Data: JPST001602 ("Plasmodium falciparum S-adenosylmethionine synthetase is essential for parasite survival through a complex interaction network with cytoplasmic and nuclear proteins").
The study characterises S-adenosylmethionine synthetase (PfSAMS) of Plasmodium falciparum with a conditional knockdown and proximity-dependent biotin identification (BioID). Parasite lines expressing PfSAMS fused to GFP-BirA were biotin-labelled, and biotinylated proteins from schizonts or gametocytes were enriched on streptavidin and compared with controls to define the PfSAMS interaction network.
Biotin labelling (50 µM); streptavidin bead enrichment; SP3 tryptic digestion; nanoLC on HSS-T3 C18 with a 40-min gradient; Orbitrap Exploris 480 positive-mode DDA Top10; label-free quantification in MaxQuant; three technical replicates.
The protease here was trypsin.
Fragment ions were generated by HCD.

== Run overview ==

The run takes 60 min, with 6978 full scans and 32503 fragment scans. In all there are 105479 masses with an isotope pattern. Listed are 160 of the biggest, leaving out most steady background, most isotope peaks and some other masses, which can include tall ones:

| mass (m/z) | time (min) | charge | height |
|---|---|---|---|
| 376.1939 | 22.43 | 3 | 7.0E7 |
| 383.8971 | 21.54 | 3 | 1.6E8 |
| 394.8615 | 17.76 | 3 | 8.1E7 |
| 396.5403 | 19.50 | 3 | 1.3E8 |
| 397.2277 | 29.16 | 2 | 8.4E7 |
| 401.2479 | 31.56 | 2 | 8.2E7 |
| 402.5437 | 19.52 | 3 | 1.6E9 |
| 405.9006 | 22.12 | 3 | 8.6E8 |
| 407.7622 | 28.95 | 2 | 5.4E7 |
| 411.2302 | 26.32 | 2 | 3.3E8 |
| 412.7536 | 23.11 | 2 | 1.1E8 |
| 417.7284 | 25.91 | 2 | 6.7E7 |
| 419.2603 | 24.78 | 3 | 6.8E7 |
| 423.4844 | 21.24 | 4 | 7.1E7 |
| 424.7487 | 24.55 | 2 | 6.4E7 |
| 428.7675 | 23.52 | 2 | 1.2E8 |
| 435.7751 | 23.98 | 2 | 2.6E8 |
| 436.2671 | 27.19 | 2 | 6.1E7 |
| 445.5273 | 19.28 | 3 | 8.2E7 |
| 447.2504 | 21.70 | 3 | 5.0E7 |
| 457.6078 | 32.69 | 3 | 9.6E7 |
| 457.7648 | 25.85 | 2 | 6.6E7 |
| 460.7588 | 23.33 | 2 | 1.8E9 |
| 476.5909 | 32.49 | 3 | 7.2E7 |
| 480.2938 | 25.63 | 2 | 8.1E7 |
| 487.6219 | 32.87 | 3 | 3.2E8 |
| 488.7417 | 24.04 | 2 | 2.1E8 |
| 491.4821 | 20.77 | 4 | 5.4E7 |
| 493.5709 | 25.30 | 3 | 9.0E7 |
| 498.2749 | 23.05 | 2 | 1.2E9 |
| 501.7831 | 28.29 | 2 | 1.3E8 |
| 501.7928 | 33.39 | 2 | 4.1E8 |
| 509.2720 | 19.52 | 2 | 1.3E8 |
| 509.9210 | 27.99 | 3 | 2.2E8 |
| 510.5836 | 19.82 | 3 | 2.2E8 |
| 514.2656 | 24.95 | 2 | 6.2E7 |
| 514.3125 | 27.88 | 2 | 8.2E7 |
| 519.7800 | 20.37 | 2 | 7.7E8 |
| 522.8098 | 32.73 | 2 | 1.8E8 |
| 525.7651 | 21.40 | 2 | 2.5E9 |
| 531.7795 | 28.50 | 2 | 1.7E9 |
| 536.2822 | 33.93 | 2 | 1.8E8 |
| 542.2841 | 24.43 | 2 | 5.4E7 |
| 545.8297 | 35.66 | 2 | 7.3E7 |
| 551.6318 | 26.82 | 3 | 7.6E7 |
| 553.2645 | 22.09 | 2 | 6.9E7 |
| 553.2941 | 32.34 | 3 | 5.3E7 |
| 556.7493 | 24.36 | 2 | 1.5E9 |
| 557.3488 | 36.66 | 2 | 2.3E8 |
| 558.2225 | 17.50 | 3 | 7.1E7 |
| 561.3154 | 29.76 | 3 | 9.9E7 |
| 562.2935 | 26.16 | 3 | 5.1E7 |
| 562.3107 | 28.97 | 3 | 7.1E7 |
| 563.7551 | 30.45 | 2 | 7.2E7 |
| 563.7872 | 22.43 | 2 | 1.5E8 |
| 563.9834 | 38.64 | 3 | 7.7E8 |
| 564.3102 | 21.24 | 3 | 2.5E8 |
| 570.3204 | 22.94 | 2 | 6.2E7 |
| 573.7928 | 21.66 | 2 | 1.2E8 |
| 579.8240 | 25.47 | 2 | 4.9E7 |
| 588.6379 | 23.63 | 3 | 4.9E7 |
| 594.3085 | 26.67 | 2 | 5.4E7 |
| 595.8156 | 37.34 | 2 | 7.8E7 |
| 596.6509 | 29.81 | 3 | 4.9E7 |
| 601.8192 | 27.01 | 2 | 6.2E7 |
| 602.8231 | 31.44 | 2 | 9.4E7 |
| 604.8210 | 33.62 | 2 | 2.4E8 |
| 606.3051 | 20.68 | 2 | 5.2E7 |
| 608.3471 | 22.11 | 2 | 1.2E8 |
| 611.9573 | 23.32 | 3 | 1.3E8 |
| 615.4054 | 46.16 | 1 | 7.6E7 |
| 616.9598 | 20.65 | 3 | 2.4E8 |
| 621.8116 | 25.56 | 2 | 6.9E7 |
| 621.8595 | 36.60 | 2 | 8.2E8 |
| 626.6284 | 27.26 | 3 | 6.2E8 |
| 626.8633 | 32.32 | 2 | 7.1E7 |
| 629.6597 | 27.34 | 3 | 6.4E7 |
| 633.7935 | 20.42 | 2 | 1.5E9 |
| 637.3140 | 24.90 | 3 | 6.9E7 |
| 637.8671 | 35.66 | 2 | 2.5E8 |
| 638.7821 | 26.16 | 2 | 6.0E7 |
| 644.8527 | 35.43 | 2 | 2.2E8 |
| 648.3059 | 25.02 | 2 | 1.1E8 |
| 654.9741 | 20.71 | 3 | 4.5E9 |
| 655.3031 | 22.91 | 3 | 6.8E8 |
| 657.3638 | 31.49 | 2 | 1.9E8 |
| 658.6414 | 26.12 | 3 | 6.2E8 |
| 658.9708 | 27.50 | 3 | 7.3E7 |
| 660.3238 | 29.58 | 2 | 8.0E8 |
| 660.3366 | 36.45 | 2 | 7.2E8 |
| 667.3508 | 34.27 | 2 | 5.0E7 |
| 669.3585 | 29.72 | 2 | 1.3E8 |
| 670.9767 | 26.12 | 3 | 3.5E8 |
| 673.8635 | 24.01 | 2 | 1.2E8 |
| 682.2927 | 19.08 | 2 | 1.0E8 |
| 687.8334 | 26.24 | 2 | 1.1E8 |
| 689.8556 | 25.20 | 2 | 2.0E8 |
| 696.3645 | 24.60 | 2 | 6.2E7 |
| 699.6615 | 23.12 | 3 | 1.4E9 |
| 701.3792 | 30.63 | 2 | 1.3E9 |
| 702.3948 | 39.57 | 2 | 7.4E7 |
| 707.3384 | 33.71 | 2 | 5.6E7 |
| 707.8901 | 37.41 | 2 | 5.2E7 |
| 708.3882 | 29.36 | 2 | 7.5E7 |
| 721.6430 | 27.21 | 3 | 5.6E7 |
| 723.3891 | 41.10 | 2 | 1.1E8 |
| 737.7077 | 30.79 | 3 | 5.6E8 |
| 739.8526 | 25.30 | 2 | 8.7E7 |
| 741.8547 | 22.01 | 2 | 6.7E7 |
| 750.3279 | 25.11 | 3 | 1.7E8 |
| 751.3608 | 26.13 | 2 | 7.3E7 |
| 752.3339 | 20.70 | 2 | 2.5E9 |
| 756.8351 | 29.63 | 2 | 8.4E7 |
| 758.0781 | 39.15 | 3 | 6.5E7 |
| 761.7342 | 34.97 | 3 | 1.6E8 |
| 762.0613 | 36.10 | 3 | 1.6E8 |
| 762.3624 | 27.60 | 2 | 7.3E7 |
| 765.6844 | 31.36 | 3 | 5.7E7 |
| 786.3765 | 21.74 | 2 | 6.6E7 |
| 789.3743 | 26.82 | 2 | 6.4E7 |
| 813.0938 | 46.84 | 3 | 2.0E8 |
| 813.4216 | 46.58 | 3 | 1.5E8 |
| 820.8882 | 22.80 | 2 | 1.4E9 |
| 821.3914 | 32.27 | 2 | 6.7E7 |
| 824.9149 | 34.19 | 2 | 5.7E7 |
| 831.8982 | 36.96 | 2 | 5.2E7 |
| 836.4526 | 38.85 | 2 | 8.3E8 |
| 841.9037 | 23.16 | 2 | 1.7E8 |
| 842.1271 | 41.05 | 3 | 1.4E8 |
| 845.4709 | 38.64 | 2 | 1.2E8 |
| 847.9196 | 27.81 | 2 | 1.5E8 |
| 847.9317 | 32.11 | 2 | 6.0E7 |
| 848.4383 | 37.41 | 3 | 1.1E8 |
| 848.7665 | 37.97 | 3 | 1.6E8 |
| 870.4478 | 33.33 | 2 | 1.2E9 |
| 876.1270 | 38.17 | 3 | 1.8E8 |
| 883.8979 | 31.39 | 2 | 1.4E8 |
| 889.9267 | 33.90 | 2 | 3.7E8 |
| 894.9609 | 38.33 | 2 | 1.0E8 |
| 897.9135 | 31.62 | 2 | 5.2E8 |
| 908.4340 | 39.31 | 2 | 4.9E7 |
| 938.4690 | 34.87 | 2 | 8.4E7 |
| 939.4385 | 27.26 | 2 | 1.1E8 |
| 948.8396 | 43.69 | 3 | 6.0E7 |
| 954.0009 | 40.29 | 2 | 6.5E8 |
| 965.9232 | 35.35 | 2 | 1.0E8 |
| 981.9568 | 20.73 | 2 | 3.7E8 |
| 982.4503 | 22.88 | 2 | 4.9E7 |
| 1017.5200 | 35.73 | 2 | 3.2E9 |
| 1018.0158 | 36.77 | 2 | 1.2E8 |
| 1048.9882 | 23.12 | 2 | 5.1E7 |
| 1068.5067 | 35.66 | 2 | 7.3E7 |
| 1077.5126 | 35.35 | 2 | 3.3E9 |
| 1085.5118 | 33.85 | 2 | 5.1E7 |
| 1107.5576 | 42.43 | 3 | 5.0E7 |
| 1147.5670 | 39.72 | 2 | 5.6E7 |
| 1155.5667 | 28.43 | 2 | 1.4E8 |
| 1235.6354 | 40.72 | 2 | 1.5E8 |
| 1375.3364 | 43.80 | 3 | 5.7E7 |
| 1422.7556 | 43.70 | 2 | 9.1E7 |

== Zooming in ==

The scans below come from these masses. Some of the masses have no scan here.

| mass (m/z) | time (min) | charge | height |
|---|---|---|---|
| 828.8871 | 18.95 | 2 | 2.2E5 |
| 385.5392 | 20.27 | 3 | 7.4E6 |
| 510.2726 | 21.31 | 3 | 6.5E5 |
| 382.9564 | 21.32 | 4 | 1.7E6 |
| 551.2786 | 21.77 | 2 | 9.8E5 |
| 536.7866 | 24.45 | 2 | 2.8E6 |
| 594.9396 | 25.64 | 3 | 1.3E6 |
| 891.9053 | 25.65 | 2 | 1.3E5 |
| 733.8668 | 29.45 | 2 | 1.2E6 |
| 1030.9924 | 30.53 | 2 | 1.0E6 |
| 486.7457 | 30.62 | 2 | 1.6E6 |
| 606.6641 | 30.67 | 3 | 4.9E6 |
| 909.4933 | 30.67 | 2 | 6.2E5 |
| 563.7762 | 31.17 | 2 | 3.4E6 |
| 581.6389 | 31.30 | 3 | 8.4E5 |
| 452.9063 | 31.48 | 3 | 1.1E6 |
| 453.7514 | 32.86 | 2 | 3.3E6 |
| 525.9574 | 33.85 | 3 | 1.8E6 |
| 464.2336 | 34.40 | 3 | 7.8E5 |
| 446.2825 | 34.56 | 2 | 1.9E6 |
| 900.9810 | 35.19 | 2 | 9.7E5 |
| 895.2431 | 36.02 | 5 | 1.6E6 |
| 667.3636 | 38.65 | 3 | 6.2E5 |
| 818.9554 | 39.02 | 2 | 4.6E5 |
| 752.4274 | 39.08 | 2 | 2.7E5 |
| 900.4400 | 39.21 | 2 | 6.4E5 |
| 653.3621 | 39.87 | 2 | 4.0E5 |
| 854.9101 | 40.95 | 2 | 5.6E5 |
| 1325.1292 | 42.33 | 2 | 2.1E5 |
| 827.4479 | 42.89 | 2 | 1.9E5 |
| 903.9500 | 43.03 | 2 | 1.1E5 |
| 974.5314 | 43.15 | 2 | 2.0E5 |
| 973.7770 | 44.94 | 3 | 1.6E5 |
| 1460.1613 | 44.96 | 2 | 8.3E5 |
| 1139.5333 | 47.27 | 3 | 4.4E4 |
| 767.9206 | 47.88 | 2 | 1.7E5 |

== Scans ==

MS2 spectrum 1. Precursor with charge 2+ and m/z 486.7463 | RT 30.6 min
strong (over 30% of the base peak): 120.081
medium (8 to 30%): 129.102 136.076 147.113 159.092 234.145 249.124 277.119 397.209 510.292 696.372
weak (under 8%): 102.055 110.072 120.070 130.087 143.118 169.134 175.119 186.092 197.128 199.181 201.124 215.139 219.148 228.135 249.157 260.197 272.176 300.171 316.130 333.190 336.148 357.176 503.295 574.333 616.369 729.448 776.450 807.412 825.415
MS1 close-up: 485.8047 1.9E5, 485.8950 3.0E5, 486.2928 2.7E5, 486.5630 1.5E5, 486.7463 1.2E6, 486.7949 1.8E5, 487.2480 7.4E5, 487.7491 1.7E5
Peak identities: 147.113 y1, 234.145 y2, 397.209 y3, 510.292 y4, 696.372 y5, 825.415 y6, 277.119 b2, 129.102 y1-H2O, 130.087 y1-NH3, 249.124 a2, 272.176 int WL-CO, 300.171 int WL, 316.130 int EW, 102.055 imm E, 120.081 imm F, 136.076 imm Y, 159.092 imm W
Possible sequences:
* FEWLYSK	99%

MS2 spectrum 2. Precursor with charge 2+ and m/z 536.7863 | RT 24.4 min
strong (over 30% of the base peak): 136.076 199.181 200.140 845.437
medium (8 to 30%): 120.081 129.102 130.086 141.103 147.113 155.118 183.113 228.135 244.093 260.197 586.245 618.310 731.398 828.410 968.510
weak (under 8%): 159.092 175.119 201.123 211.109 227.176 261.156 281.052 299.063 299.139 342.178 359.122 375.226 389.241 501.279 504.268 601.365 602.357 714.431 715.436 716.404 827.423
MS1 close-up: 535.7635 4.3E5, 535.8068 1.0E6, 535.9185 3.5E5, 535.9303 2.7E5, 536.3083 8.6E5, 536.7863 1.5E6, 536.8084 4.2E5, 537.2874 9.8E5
Peak identities: 147.113 y1, 260.197 y2, 389.241 y3, 504.268 y4, 618.310 y5, 731.398 y6, 845.437 y7, 228.135 b2, 342.178 b3, 129.102 y1-H2O, 130.086 y1-NH3, 827.423 y7-H2O, 828.410 y7-NH3, 211.109 b2-NH3, 200.140 a2, 359.122 int NDE
Possible sequences:
* NININDELK	99%

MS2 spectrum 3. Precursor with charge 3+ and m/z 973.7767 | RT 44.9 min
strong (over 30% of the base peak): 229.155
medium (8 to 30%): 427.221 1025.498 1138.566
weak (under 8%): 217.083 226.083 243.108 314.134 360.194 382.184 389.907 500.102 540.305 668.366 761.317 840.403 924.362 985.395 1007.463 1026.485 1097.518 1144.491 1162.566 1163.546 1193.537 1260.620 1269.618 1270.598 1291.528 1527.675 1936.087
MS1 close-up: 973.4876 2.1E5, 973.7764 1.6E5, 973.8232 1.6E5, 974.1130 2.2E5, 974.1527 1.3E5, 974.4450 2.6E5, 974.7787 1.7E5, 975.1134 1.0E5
Peak identities: 229.155 y2, 360.194 y3, 314.134 b3, 427.221 b4, 540.305 b5, 668.366 b7, 840.403 b9, 1025.498 b11, 1138.566 b12, 1269.618 b13, 1007.463 b11-H2O, 217.083 int TD
Possible sequences:
* SPELIGAGDQGIMFGYATDETENYMPL	90%

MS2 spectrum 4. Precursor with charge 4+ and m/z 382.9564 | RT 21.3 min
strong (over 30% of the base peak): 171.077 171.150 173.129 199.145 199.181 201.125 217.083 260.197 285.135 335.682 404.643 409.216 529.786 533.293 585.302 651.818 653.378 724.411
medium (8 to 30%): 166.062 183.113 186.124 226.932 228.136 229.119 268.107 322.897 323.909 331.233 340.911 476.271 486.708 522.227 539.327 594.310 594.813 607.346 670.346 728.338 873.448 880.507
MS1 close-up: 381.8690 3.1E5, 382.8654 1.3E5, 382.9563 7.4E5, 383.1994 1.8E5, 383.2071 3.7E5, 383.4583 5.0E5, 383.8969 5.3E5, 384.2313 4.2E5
Peak identities: 260.197 y2, 331.233 y3, 607.346 y5, 873.448 y7, 529.786 y9^2+, 594.310 y10^2+, 651.818 y11^2+, 585.302 y10-H2O^2+, 199.181 a2, 594.813 y10^2+ iso1
Possible sequences:
* LIDEGKEHFEAIK	99%
Probably mixed in: VVAGVANALAHK (3+), giving 199.145 b2, 539.327 y5, 653.378 y6, 724.411 y7, 880.507 y9

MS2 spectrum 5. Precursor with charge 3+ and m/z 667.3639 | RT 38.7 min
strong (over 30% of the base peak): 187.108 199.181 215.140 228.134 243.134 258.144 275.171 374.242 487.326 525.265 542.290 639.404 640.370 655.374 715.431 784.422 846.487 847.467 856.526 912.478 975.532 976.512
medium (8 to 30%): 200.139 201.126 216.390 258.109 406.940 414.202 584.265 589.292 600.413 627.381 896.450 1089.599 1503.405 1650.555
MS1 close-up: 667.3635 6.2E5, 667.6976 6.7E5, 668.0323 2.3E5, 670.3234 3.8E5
Peak identities: 275.171 y2, 374.242 y3, 487.326 y4, 600.413 y5, 715.431 y6, 846.487 y7, 975.532 y8, 542.290 b5, 655.374 b6, 784.422 b7, 912.478 b8, 258.144 y2-NH3, 525.265 b5-NH3, 627.381 a6, 200.139 int NI-CO, 215.140 int IE-CO, 228.134 int NI, 243.134 int IE, 258.109 int EQ, 414.202 int IDAN
Possible sequences:
* KIDANIEQLEMDLLVQK	99%

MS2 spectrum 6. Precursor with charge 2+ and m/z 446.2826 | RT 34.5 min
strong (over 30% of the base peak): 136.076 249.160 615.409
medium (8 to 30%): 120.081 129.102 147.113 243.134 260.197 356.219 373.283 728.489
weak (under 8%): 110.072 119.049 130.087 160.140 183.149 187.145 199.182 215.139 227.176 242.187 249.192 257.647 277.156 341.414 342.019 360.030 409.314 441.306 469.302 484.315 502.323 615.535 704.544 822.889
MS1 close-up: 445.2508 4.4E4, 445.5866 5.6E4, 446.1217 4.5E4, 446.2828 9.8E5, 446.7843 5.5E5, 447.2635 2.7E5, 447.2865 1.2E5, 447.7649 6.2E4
Peak identities: 147.113 y1, 260.197 y2, 373.283 y3, 502.323 y4, 615.409 y5, 728.489 y6, 277.156 b2, 129.102 y1-H2O, 130.087 y1-NH3, 242.187 y2-H2O, 484.315 y4-H2O, 249.160 a2, 199.182 int IL-CO, 215.139 int LE-CO, 227.176 int IL, 243.134 int LE, 356.219 int ILE, 469.302 int ILEI, 136.076 imm Y
Possible sequences:
* YILEILK	40%
* YLIELIK	40%
* YILEIIK	15%
The sequence fits with Ile and with Leu.

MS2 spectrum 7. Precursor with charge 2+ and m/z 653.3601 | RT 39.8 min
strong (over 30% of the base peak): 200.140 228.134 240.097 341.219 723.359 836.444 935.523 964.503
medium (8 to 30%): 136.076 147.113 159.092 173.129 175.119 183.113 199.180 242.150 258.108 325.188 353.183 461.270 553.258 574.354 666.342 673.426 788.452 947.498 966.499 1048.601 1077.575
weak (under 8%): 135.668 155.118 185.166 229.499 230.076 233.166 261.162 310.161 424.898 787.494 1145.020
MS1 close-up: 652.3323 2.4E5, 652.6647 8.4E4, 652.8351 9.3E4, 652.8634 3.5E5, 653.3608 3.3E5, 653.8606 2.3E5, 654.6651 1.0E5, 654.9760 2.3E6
Peak identities: 147.113 y1, 461.270 y4, 574.354 y5, 673.426 y6, 788.452 y7, 935.523 y8, 1048.601 y9, 258.108 b2, 240.097 b2-H2O, 353.183 b3-H2O
Possible sequences:
* EQLFDVLNSLK	99%
Probably mixed in: NLIQLGLC(cam)AFR (2+), giving 175.119 y1, 228.134 b2, 341.219 b3, 553.258 y4, 666.342 y5, 723.359 y6, 836.444 y7, 964.503 y8

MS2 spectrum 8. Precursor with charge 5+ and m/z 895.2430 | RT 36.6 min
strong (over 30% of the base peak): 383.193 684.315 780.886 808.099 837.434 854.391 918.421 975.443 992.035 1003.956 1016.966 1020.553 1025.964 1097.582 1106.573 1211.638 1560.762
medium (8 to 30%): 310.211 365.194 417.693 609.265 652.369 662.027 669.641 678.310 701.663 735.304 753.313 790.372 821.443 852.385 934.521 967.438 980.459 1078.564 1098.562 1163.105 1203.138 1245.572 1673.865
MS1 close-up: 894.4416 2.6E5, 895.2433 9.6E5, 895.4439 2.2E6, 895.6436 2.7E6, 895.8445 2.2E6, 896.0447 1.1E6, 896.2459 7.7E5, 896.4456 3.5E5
Peak identities: none made
Possible sequences: unassigned

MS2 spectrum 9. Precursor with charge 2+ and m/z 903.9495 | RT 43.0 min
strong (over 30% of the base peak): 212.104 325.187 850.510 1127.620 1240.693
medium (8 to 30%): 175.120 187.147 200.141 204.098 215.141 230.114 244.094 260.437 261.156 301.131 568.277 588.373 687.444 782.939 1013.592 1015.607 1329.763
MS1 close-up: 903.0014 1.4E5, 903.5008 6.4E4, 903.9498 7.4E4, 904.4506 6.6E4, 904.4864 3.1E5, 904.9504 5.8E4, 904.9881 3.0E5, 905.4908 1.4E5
Peak identities: none made
Possible sequences: none found

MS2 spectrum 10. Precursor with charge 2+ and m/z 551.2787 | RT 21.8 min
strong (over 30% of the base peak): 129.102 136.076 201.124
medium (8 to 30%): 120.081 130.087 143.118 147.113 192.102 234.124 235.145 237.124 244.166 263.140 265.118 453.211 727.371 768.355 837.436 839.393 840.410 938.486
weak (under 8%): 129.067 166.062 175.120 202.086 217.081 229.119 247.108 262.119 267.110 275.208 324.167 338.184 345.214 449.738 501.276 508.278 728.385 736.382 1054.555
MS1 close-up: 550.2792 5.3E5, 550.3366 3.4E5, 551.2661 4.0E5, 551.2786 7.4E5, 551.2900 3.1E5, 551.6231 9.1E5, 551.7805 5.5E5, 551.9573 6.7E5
Peak identities: 147.113 y1, 244.166 y2, 345.214 y3, 508.278 y4, 736.382 y6, 837.436 y7, 938.486 y8, 265.118 b2, 129.102 y1-H2O, 130.087 y1-NH3, 247.108 b2-H2O, 237.124 a2, 201.124 int DI-CO, 217.081 int TD, 229.119 int DI, 136.076 imm Y
Possible sequences:
* YTTDIYTPK	99%

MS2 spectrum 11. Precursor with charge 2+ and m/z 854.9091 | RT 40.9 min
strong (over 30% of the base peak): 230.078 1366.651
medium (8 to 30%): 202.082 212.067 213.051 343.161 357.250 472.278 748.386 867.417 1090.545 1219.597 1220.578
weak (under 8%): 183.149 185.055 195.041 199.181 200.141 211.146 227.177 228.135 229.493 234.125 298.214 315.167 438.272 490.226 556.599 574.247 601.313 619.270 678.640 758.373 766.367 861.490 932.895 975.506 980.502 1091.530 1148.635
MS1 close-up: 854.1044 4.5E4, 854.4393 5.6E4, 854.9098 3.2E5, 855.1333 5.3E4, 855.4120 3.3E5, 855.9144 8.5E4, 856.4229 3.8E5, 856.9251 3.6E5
Peak identities: 357.250 y3, 472.278 y4, 601.313 y5, 748.386 y6, 975.506 y8, 1090.545 y9, 1219.597 y10, 1366.651 y11, 230.078 b2, 343.161 b3, 490.226 b4, 619.270 b5, 212.067 b2-H2O, 213.051 b2-NH3, 202.082 a2, 315.167 a3, 183.149 int PL-CO, 200.141 int NI-CO, 211.146 int PL, 228.135 int NI
Possible sequences:
* DNIFEDNIFEDPLK	99%

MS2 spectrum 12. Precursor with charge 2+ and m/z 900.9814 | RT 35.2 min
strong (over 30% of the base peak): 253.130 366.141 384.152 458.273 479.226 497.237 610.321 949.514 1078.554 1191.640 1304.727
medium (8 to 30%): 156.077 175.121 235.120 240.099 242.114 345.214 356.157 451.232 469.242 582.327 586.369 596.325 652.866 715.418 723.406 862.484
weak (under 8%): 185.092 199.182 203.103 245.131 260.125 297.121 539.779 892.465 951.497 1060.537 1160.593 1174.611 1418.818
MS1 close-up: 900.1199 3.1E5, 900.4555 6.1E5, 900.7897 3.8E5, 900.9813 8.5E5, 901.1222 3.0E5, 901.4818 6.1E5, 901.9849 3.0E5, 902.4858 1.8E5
Peak identities: 175.121 y1, 458.273 y4, 586.369 y5, 715.418 y6, 862.484 y7, 949.514 y8, 1078.554 y9, 539.779 y9^2+, 1191.640 y10, 596.325 y10^2+, 1304.727 y11, 652.866 y11^2+, 240.099 b2, 297.121 b3, 384.152 b4, 497.237 b5, 610.321 b6, 723.406 b7, 1060.537 y9-H2O, 1174.611 y10-NH3, 366.141 b4-H2O, 479.226 b5-H2O, 356.157 a4, 469.242 a5, 582.327 a6, 892.465 p-NH3^2+, 185.092 int PS
Possible sequences:
* (pyro)-QQGSLIIESFEKPSVR	99%

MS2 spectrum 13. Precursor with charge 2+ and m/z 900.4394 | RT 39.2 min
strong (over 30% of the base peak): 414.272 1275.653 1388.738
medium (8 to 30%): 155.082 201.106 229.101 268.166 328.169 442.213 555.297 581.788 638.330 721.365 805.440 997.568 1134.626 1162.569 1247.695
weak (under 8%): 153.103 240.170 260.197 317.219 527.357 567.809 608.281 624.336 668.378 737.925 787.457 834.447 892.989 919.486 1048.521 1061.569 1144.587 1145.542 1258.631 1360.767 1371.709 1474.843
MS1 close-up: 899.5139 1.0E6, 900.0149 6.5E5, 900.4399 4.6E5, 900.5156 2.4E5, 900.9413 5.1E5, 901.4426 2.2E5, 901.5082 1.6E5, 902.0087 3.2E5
Peak identities: none made
Possible sequences:
* (ac)-MDPTAVNNYPVFYVK	40%
* MDPTAVNNYPVFYVK(ac)	20%
* something else	40%
The site of the modification is ambiguous.

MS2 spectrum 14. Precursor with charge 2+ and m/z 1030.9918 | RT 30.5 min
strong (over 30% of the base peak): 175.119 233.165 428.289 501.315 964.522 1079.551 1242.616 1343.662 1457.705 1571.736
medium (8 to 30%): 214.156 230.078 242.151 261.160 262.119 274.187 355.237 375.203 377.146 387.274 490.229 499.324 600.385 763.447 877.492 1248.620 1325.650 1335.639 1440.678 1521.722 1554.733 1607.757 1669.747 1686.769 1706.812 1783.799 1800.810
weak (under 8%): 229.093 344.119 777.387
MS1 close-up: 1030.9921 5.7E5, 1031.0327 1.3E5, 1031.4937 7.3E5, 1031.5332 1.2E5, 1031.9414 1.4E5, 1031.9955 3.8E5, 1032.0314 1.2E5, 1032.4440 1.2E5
Peak identities: 175.119 y1, 274.187 y2, 387.274 y3, 501.315 y4, 600.385 y5, 763.447 y6, 877.492 y7, 964.522 y8, 1079.551 y9, 1242.616 y10, 1343.662 y11, 1457.705 y12, 1571.736 y13, 1686.769 y14, 1800.810 y15, 261.160 b2, 375.203 b3, 490.229 b4, 1325.650 y11-H2O, 1440.678 y12-NH3, 1554.733 y13-NH3, 1669.747 y14-NH3, 1783.799 y15-NH3, 233.165 a2, 229.093 int NN, 230.078 int ND, 262.119 int FN, 344.119 int NDN, 377.146 int FND
Possible sequences:
* IFNDNNTYDSNYVNIVR	99%
Probably mixed in: QLIVSNASC(cam)TTNC(cam)LAPLAK (2+), giving 242.151 b2, 355.237 b3, 428.289 y4, 499.324 y5, 1335.639 y12, 1607.757 y15, 1706.812 y16

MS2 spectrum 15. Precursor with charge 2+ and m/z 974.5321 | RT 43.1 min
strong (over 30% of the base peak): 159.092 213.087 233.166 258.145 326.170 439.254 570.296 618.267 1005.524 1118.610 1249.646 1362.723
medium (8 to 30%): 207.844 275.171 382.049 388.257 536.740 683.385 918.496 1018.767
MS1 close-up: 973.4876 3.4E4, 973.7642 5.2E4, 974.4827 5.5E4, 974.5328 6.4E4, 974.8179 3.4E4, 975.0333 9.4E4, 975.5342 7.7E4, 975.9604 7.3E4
Peak identities: 275.171 y2, 388.257 y3, 918.496 y8, 1005.524 y9, 1118.610 y10, 1249.646 y11, 1362.723 y12, 258.145 y2-NH3, 233.166 a2, 213.087 int PD, 326.170 int PDI, 439.254 int PDII, 570.296 int PDIIM, 683.385 int PDIIMI
Possible sequences:
* LFPDIIMISSTNDIIQK	90%

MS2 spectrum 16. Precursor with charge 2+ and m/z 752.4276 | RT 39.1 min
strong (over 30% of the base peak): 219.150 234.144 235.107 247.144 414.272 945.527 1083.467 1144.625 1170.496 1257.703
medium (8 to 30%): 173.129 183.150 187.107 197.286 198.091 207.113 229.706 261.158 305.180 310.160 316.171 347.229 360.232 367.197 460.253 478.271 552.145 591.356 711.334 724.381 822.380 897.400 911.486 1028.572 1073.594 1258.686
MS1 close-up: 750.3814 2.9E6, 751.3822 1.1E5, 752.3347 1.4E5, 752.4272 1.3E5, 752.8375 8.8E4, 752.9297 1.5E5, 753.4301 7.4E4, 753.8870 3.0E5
Peak identities: 234.144 y2, 347.229 y3, 478.271 y4, 591.356 y5, 945.527 y6, 1073.594 y7, 1144.625 y8, 1257.703 y9, 247.144 b2, 360.232 b3, 460.253 y4-H2O, 219.150 a2, 261.158 int FL
Possible sequences:
* VFLAQK(bio)LMISK	90%

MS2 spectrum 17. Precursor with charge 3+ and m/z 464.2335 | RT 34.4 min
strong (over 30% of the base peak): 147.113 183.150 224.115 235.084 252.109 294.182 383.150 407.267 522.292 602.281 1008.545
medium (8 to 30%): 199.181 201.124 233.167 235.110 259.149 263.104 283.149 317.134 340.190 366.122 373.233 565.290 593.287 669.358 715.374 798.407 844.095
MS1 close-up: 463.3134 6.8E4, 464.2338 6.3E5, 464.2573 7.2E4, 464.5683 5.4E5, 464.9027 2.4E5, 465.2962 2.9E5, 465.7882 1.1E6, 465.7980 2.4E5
Peak identities: 147.113 y1, 294.182 y2, 407.267 y3, 522.292 y4, 669.358 y5, 798.407 y6, 1008.545 y8, 383.150 b3, 593.287 b5, 366.122 b3-NH3, 565.290 a5, 224.115 int NH-CO, 235.110 int FD-CO, 252.109 int NH, 263.104 int FD, 340.190 int PLE, 602.281 int PLEFD
Possible sequences:
* MNHPLEFDLFK	99%

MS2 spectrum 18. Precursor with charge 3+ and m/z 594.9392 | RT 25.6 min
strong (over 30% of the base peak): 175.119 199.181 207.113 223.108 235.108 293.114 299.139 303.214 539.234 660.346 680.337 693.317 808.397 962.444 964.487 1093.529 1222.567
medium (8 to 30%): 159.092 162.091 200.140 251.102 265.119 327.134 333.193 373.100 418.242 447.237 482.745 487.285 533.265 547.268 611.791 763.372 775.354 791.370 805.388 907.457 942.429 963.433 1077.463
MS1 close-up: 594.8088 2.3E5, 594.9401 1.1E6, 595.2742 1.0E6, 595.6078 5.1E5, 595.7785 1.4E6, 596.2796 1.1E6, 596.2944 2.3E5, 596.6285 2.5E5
Peak identities: 175.119 y1, 303.214 y2, 418.242 y3, 533.265 y4, 680.337 y5, 808.397 y6, 907.457 y7, 964.487 y8, 482.745 y8^2+, 1093.529 y9, 547.268 y9^2+, 1222.567 y10, 611.791 y10^2+, 693.317 y11^2+, 235.108 b2, 791.370 y6-NH3, 207.113 a2, 223.108 int SY-CO, 251.102 int SY, 265.119 int YE-CO, 293.114 int YE, 299.139 int YY-CO, 327.134 int YY
Possible sequences:
* FSYYEEGVQFDDKR	99%

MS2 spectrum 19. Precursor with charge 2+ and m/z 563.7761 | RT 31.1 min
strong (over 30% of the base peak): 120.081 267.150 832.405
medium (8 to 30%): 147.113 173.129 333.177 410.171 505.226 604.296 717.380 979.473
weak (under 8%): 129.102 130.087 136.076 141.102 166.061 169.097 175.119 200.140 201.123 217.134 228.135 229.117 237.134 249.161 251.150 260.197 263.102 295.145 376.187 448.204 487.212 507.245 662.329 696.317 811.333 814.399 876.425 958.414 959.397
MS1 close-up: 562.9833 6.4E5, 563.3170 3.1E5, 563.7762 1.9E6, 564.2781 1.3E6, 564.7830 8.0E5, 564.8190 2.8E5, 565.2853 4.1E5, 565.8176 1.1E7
Peak identities: 147.113 y1, 333.177 y3, 448.204 y4, 505.226 y5, 604.296 y6, 717.380 y7, 832.405 y8, 979.473 y9, 295.145 b2, 410.171 b3, 129.102 y1-H2O, 130.087 y1-NH3, 487.212 y5-H2O, 814.399 y8-H2O, 267.150 a2, 201.123 int DL-CO, 229.117 int DL, 263.102 int FD, 376.187 int FDL, 120.081 imm F
Possible sequences:
* FFDLVGDGEK	99%

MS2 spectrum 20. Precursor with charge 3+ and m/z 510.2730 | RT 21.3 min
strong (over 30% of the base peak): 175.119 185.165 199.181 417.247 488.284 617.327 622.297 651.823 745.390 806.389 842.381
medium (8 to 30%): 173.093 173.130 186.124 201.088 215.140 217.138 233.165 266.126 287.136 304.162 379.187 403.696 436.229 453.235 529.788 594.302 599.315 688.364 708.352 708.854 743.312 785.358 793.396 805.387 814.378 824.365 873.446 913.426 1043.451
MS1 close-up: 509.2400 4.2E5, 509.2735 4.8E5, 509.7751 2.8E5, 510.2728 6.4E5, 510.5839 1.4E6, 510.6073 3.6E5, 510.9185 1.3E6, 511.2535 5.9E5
Same neutral mass as scan 4, in a different charge state and at about the same time. The peaks in common include scan 4's y7, y9^2+, y10^2+ and y11^2+.
Peak identities: 873.446 y7, 529.788 y9^2+, 594.302 y10^2+, 651.823 y11^2+, 708.352 y12^2+, 453.235 b4-H2O, 199.181 a2, 708.854 y12^2+ iso1
Possible sequences:
* LIDEGKEHFEAIK	90%

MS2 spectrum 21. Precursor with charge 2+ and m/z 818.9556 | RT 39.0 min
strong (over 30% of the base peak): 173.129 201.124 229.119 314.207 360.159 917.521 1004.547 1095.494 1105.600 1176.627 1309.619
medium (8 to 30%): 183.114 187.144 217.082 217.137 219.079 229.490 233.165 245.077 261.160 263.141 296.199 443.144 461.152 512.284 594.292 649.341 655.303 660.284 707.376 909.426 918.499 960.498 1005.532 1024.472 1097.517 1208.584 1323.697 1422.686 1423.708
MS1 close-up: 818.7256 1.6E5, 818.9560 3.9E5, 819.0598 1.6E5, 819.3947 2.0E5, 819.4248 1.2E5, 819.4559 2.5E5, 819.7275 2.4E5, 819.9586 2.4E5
Peak identities: 594.292 y5, 707.376 y6, 917.521 y8, 1004.547 y9, 1105.600 y10, 1176.627 y11, 1323.697 y12, 201.124 b2, 314.207 b3, 183.114 b2-H2O, 296.199 b3-H2O, 173.129 a2, 233.165 int LF-CO, 261.160 int LF
Possible sequences:
* SLLFATSPIINTTMK	99%
Probably mixed in: IDMIDESEVLTIADEMHHIDK (3+), giving 229.119 b2, 360.159 b3, 512.284 y4, 649.341 y5, 909.426 y7, 1095.494 y9, 1309.619 y11

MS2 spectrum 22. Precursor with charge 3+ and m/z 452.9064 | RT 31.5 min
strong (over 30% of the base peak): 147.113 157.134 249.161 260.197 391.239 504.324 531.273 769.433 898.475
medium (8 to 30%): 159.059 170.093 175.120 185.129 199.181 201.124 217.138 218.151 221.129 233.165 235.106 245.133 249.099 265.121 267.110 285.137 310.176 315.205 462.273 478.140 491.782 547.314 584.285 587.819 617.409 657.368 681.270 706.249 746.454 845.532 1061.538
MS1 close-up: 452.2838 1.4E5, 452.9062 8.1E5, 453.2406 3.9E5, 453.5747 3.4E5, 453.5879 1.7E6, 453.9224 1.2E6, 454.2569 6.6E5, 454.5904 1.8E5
Peak identities: 147.113 y1, 260.197 y2, 391.239 y3, 504.324 y4, 617.409 y5, 746.454 y6, 845.532 y7, 547.314 y9-H2O^2+
Possible sequences:
* NMEHVELIMLK	99%

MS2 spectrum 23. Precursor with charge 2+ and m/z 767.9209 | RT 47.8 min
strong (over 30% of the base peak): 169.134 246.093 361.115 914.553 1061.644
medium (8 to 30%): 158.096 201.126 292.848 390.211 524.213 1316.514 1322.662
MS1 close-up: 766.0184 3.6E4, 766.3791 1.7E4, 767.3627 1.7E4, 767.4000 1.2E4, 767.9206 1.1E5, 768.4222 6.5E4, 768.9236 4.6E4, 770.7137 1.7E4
Peak identities: 914.553 y8, 1061.644 y9, 246.093 b2, 361.115 b3
Possible sequences:
* MNDLFNTIVNIIK	90%

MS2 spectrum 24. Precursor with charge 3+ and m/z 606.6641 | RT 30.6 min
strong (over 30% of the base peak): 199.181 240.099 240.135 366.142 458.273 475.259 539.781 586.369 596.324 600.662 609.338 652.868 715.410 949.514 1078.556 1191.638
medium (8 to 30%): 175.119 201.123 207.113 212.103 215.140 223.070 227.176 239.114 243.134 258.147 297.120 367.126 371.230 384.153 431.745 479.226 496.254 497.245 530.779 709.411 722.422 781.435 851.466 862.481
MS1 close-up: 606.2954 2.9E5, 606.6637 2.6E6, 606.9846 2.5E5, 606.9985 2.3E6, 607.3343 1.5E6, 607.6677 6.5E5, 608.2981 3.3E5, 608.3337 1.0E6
Relative to scan 12, the neutral mass is about 17.02 Da heavier. The peaks in common include that scan's y6, y7, y8, y9, y9^2+, y10, y10^2+ and y11^2+.
Peak identities: 175.119 y1, 458.273 y4, 586.369 y5, 715.410 y6, 862.481 y7, 431.745 y7^2+, 949.514 y8, 475.259 y8^2+, 1078.556 y9, 539.781 y9^2+, 1191.638 y10, 596.324 y10^2+, 652.868 y11^2+, 709.411 y12^2+, 781.435 y14^2+, 530.779 y9-H2O^2+, 239.114 b2-H2O, 240.099 b2-NH3, 297.120 b3-NH3, 384.153 b4-NH3, 496.254 b5-H2O, 609.338 b6-H2O, 722.422 b7-H2O, 851.466 b8-H2O, 600.662 p-H2O^3+, 199.181 int LI-CO, 201.123 int SL, 215.140 int IE-CO, 227.176 int LI, 240.135 int EK-H2O, 243.134 int IE, 258.147 int EK, 371.230 int GSLI
Possible sequences:
* QQGSLIIESFEKPSVR	99%

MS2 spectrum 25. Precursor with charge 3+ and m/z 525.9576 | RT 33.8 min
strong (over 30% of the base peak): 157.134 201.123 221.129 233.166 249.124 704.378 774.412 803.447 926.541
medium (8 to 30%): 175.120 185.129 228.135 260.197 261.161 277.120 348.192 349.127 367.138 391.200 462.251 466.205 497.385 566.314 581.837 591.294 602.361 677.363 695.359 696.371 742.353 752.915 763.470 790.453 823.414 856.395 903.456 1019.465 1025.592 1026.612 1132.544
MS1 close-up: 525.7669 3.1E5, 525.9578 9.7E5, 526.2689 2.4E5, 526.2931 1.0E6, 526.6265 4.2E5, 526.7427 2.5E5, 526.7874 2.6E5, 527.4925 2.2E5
Peak identities: 260.197 y2, 763.470 y6, 926.541 y7, 1025.592 y8, 581.837 y9^2+, 696.371 y11^2+, 752.915 y12^2+, 185.129 b2, 157.134 a2, 367.138 int NDH, 391.200 int YLN, 466.205 int NDHV
Possible sequences:
* ALNDHVYLNYLLK	99%

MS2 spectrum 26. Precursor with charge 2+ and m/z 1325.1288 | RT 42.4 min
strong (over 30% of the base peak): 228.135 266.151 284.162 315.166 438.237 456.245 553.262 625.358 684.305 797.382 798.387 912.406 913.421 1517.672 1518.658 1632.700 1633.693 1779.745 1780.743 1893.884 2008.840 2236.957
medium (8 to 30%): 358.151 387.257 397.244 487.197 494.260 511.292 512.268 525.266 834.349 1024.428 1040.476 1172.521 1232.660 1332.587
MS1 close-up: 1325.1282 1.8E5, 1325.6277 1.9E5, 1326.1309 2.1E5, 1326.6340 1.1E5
Peak identities: 438.237 y3, 553.262 y4, 684.305 y5, 797.382 y6, 912.406 y7, 1040.476 y8, 1332.587 y10, 1517.672 y12, 1632.700 y13, 1779.745 y14, 284.162 b3-H2O, 397.244 b4-H2O, 511.292 b5-H2O, 512.268 b5-NH3, 625.358 b6-NH3, 228.135 int IN, 315.166 int SIN, 456.245 int INLD, 1633.693 y13 iso1, 1780.743 y14 iso1
Possible sequences:
* ITSINLDLFDANYEQDLMDYQK	90%

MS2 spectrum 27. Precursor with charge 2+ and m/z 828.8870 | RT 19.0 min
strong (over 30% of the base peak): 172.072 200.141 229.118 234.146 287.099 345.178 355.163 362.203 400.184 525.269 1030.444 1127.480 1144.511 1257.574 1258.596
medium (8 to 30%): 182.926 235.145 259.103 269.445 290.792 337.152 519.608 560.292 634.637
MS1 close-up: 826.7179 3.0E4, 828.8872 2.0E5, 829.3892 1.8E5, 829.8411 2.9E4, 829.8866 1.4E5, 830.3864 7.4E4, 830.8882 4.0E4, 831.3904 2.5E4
Peak identities: 234.146 y2, 362.203 y3, 525.269 y4, 1030.444 y8, 1144.511 y9, 1257.574 y10, 229.118 b2, 400.184 b4, 345.178 y3-NH3, 1127.480 y9-NH3, 172.072 int GN, 287.099 int DGN
Possible sequences:
* LDGNINNNNYYQSK	99%

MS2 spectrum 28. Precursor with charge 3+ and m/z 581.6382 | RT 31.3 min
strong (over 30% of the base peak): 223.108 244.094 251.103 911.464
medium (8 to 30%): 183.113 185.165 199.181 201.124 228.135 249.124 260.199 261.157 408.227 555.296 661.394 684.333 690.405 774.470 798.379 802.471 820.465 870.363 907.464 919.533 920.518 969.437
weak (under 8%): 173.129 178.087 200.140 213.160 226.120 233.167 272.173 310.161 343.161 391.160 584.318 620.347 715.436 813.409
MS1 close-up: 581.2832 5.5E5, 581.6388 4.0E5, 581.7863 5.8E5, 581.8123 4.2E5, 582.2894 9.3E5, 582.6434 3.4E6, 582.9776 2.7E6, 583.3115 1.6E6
Peak identities: 260.199 y2, 661.394 y6, 774.470 y7, 870.363 b7, 969.437 b8, 813.409 y14-H2O^2+
Possible sequences:
* VPEHYDEVLNSLSIK	90%

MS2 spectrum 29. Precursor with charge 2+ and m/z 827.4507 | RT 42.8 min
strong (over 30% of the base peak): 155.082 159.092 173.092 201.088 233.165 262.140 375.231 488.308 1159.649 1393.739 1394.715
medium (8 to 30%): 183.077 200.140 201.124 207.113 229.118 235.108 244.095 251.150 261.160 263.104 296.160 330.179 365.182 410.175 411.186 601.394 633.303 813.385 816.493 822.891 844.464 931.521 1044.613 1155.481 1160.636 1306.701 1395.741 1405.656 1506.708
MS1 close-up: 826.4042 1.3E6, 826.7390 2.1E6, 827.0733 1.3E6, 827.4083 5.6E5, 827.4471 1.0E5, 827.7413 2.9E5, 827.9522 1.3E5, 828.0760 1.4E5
Peak identities: 375.231 y3, 601.394 y5, 816.493 y7, 931.521 y8, 1044.613 y9, 1159.649 y10, 1306.701 y11, 1393.739 y12, 261.160 b2, 330.179 b3-H2O, 233.165 a2
Possible sequences:
* IFSFDLDNTLILSR	99%

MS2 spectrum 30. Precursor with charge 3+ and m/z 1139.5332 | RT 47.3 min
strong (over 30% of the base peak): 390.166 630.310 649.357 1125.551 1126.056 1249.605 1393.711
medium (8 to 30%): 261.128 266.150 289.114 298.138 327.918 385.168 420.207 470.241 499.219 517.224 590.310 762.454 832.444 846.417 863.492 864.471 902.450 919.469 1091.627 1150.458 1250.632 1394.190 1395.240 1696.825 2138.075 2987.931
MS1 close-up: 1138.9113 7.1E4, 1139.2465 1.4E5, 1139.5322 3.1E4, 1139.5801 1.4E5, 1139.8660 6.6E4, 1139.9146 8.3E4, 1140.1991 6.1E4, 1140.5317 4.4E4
Peak identities: 420.207 y4, 590.310 y6, 832.444 y8, 919.469 y9, 1249.605 y12, 1125.551 y22^2+, 902.450 y9-NH3, 266.150 int PPA, 470.241 int PPAFG, 1126.056 y22^2+ iso1
Possible sequences:
* C(cam)EDATFQTDVPPAFGIFDGVGSWSLEGIDASK	60%
* something else	40%

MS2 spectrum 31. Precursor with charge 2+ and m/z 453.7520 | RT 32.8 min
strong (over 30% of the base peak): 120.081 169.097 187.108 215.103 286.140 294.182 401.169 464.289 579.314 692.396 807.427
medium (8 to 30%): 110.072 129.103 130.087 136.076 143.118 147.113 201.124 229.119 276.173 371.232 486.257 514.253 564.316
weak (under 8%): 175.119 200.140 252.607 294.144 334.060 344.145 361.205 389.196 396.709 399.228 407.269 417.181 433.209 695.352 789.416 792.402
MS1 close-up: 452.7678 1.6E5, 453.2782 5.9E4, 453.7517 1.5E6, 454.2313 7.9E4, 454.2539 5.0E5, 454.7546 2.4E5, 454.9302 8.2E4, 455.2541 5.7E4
Peak identities: 147.113 y1, 294.182 y2, 407.269 y3, 464.289 y4, 579.314 y5, 692.396 y6, 807.427 y7, 215.103 b2, 129.103 y1-H2O, 130.087 y1-NH3, 276.173 y2-H2O, 789.416 y7-H2O, 187.108 a2, 201.124 int DI-CO, 229.119 int DI, 286.140 int IDG, 344.145 int DID, 399.228 int IDGL, 401.169 int DIDG, 433.209 int DGLF, 120.081 imm F
Possible sequences:
* VDIDGLFK	99%

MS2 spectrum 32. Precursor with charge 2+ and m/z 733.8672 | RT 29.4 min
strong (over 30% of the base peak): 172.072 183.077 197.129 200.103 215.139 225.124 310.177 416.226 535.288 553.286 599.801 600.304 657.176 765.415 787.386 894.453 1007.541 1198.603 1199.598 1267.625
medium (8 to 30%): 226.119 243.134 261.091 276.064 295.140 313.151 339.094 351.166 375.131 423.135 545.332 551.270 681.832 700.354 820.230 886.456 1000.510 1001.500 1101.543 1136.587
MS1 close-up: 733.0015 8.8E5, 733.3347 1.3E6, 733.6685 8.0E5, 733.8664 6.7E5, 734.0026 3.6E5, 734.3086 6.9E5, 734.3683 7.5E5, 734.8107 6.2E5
Peak identities: 545.332 y5, 765.415 y7, 894.453 y8, 1007.541 y9, 1136.587 y10, 1267.625 y11, 200.103 b2, 183.077 b2-NH3
Possible sequences:
* AQMELEGYGLVEK	99%
Probably mixed in: ELGNC(cam)DFYPTNVSFHPSGR (3+), giving 243.134 b2, 416.226 y4, 553.286 y5, 700.354 y6, 787.386 y7, 886.456 y8, 1101.543 y10, 1198.603 y11

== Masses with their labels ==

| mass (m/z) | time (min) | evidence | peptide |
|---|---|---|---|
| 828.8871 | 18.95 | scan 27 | LDGNINNNNYYQSK |
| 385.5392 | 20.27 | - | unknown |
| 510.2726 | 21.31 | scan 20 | LIDEGKEHFEAIK |
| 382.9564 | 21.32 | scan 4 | LIDEGKEHFEAIK |
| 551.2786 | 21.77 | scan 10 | YTTDIYTPK |
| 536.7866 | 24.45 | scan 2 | NININDELK |
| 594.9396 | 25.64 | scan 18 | FSYYEEGVQFDDKR |
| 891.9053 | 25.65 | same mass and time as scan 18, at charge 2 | FSYYEEGVQFDDKR |
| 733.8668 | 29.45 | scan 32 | AQMELEGYGLVEK |
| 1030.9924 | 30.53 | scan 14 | IFNDNNTYDSNYVNIVR |
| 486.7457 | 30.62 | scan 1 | FEWLYSK |
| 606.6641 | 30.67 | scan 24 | QQGSLIIESFEKPSVR |
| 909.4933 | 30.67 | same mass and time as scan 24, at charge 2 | QQGSLIIESFEKPSVR |
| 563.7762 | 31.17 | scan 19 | FFDLVGDGEK |
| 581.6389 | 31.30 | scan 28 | VPEHYDEVLNSLSIK |
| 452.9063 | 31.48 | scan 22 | NMEHVELIMLK |
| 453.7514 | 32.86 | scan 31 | VDIDGLFK |
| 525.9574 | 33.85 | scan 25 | ALNDHVYLNYLLK |
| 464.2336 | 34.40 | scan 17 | MNHPLEFDLFK |
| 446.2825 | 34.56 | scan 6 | YILEILK (I or L uncertain) |
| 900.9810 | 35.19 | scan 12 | (pyro)-QQGSLIIESFEKPSVR |
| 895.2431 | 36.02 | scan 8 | unknown |
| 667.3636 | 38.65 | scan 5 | KIDANIEQLEMDLLVQK |
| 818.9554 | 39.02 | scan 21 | SLLFATSPIINTTMK |
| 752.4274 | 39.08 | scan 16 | VFLAQK(bio)LMISK |
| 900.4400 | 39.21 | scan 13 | (ac)-MDPTAVNNYPVFYVK (only a guess) |
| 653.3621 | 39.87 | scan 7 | EQLFDVLNSLK |
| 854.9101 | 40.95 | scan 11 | DNIFEDNIFEDPLK |
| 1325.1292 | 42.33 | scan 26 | ITSINLDLFDANYEQDLMDYQK |
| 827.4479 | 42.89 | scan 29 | IFSFDLDNTLILSR |
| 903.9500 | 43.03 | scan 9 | unknown |
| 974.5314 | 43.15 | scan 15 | LFPDIIMISSTNDIIQK |
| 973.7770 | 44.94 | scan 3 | SPELIGAGDQGIMFGYATDETENYMPL |
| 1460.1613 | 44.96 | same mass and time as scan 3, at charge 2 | SPELIGAGDQGIMFGYATDETENYMPL |
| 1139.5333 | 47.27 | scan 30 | C(cam)EDATFQTDVPPAFGIFDGVGSWSLEGIDASK (uncertain) |
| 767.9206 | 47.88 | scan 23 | MNDLFNTIVNIIK |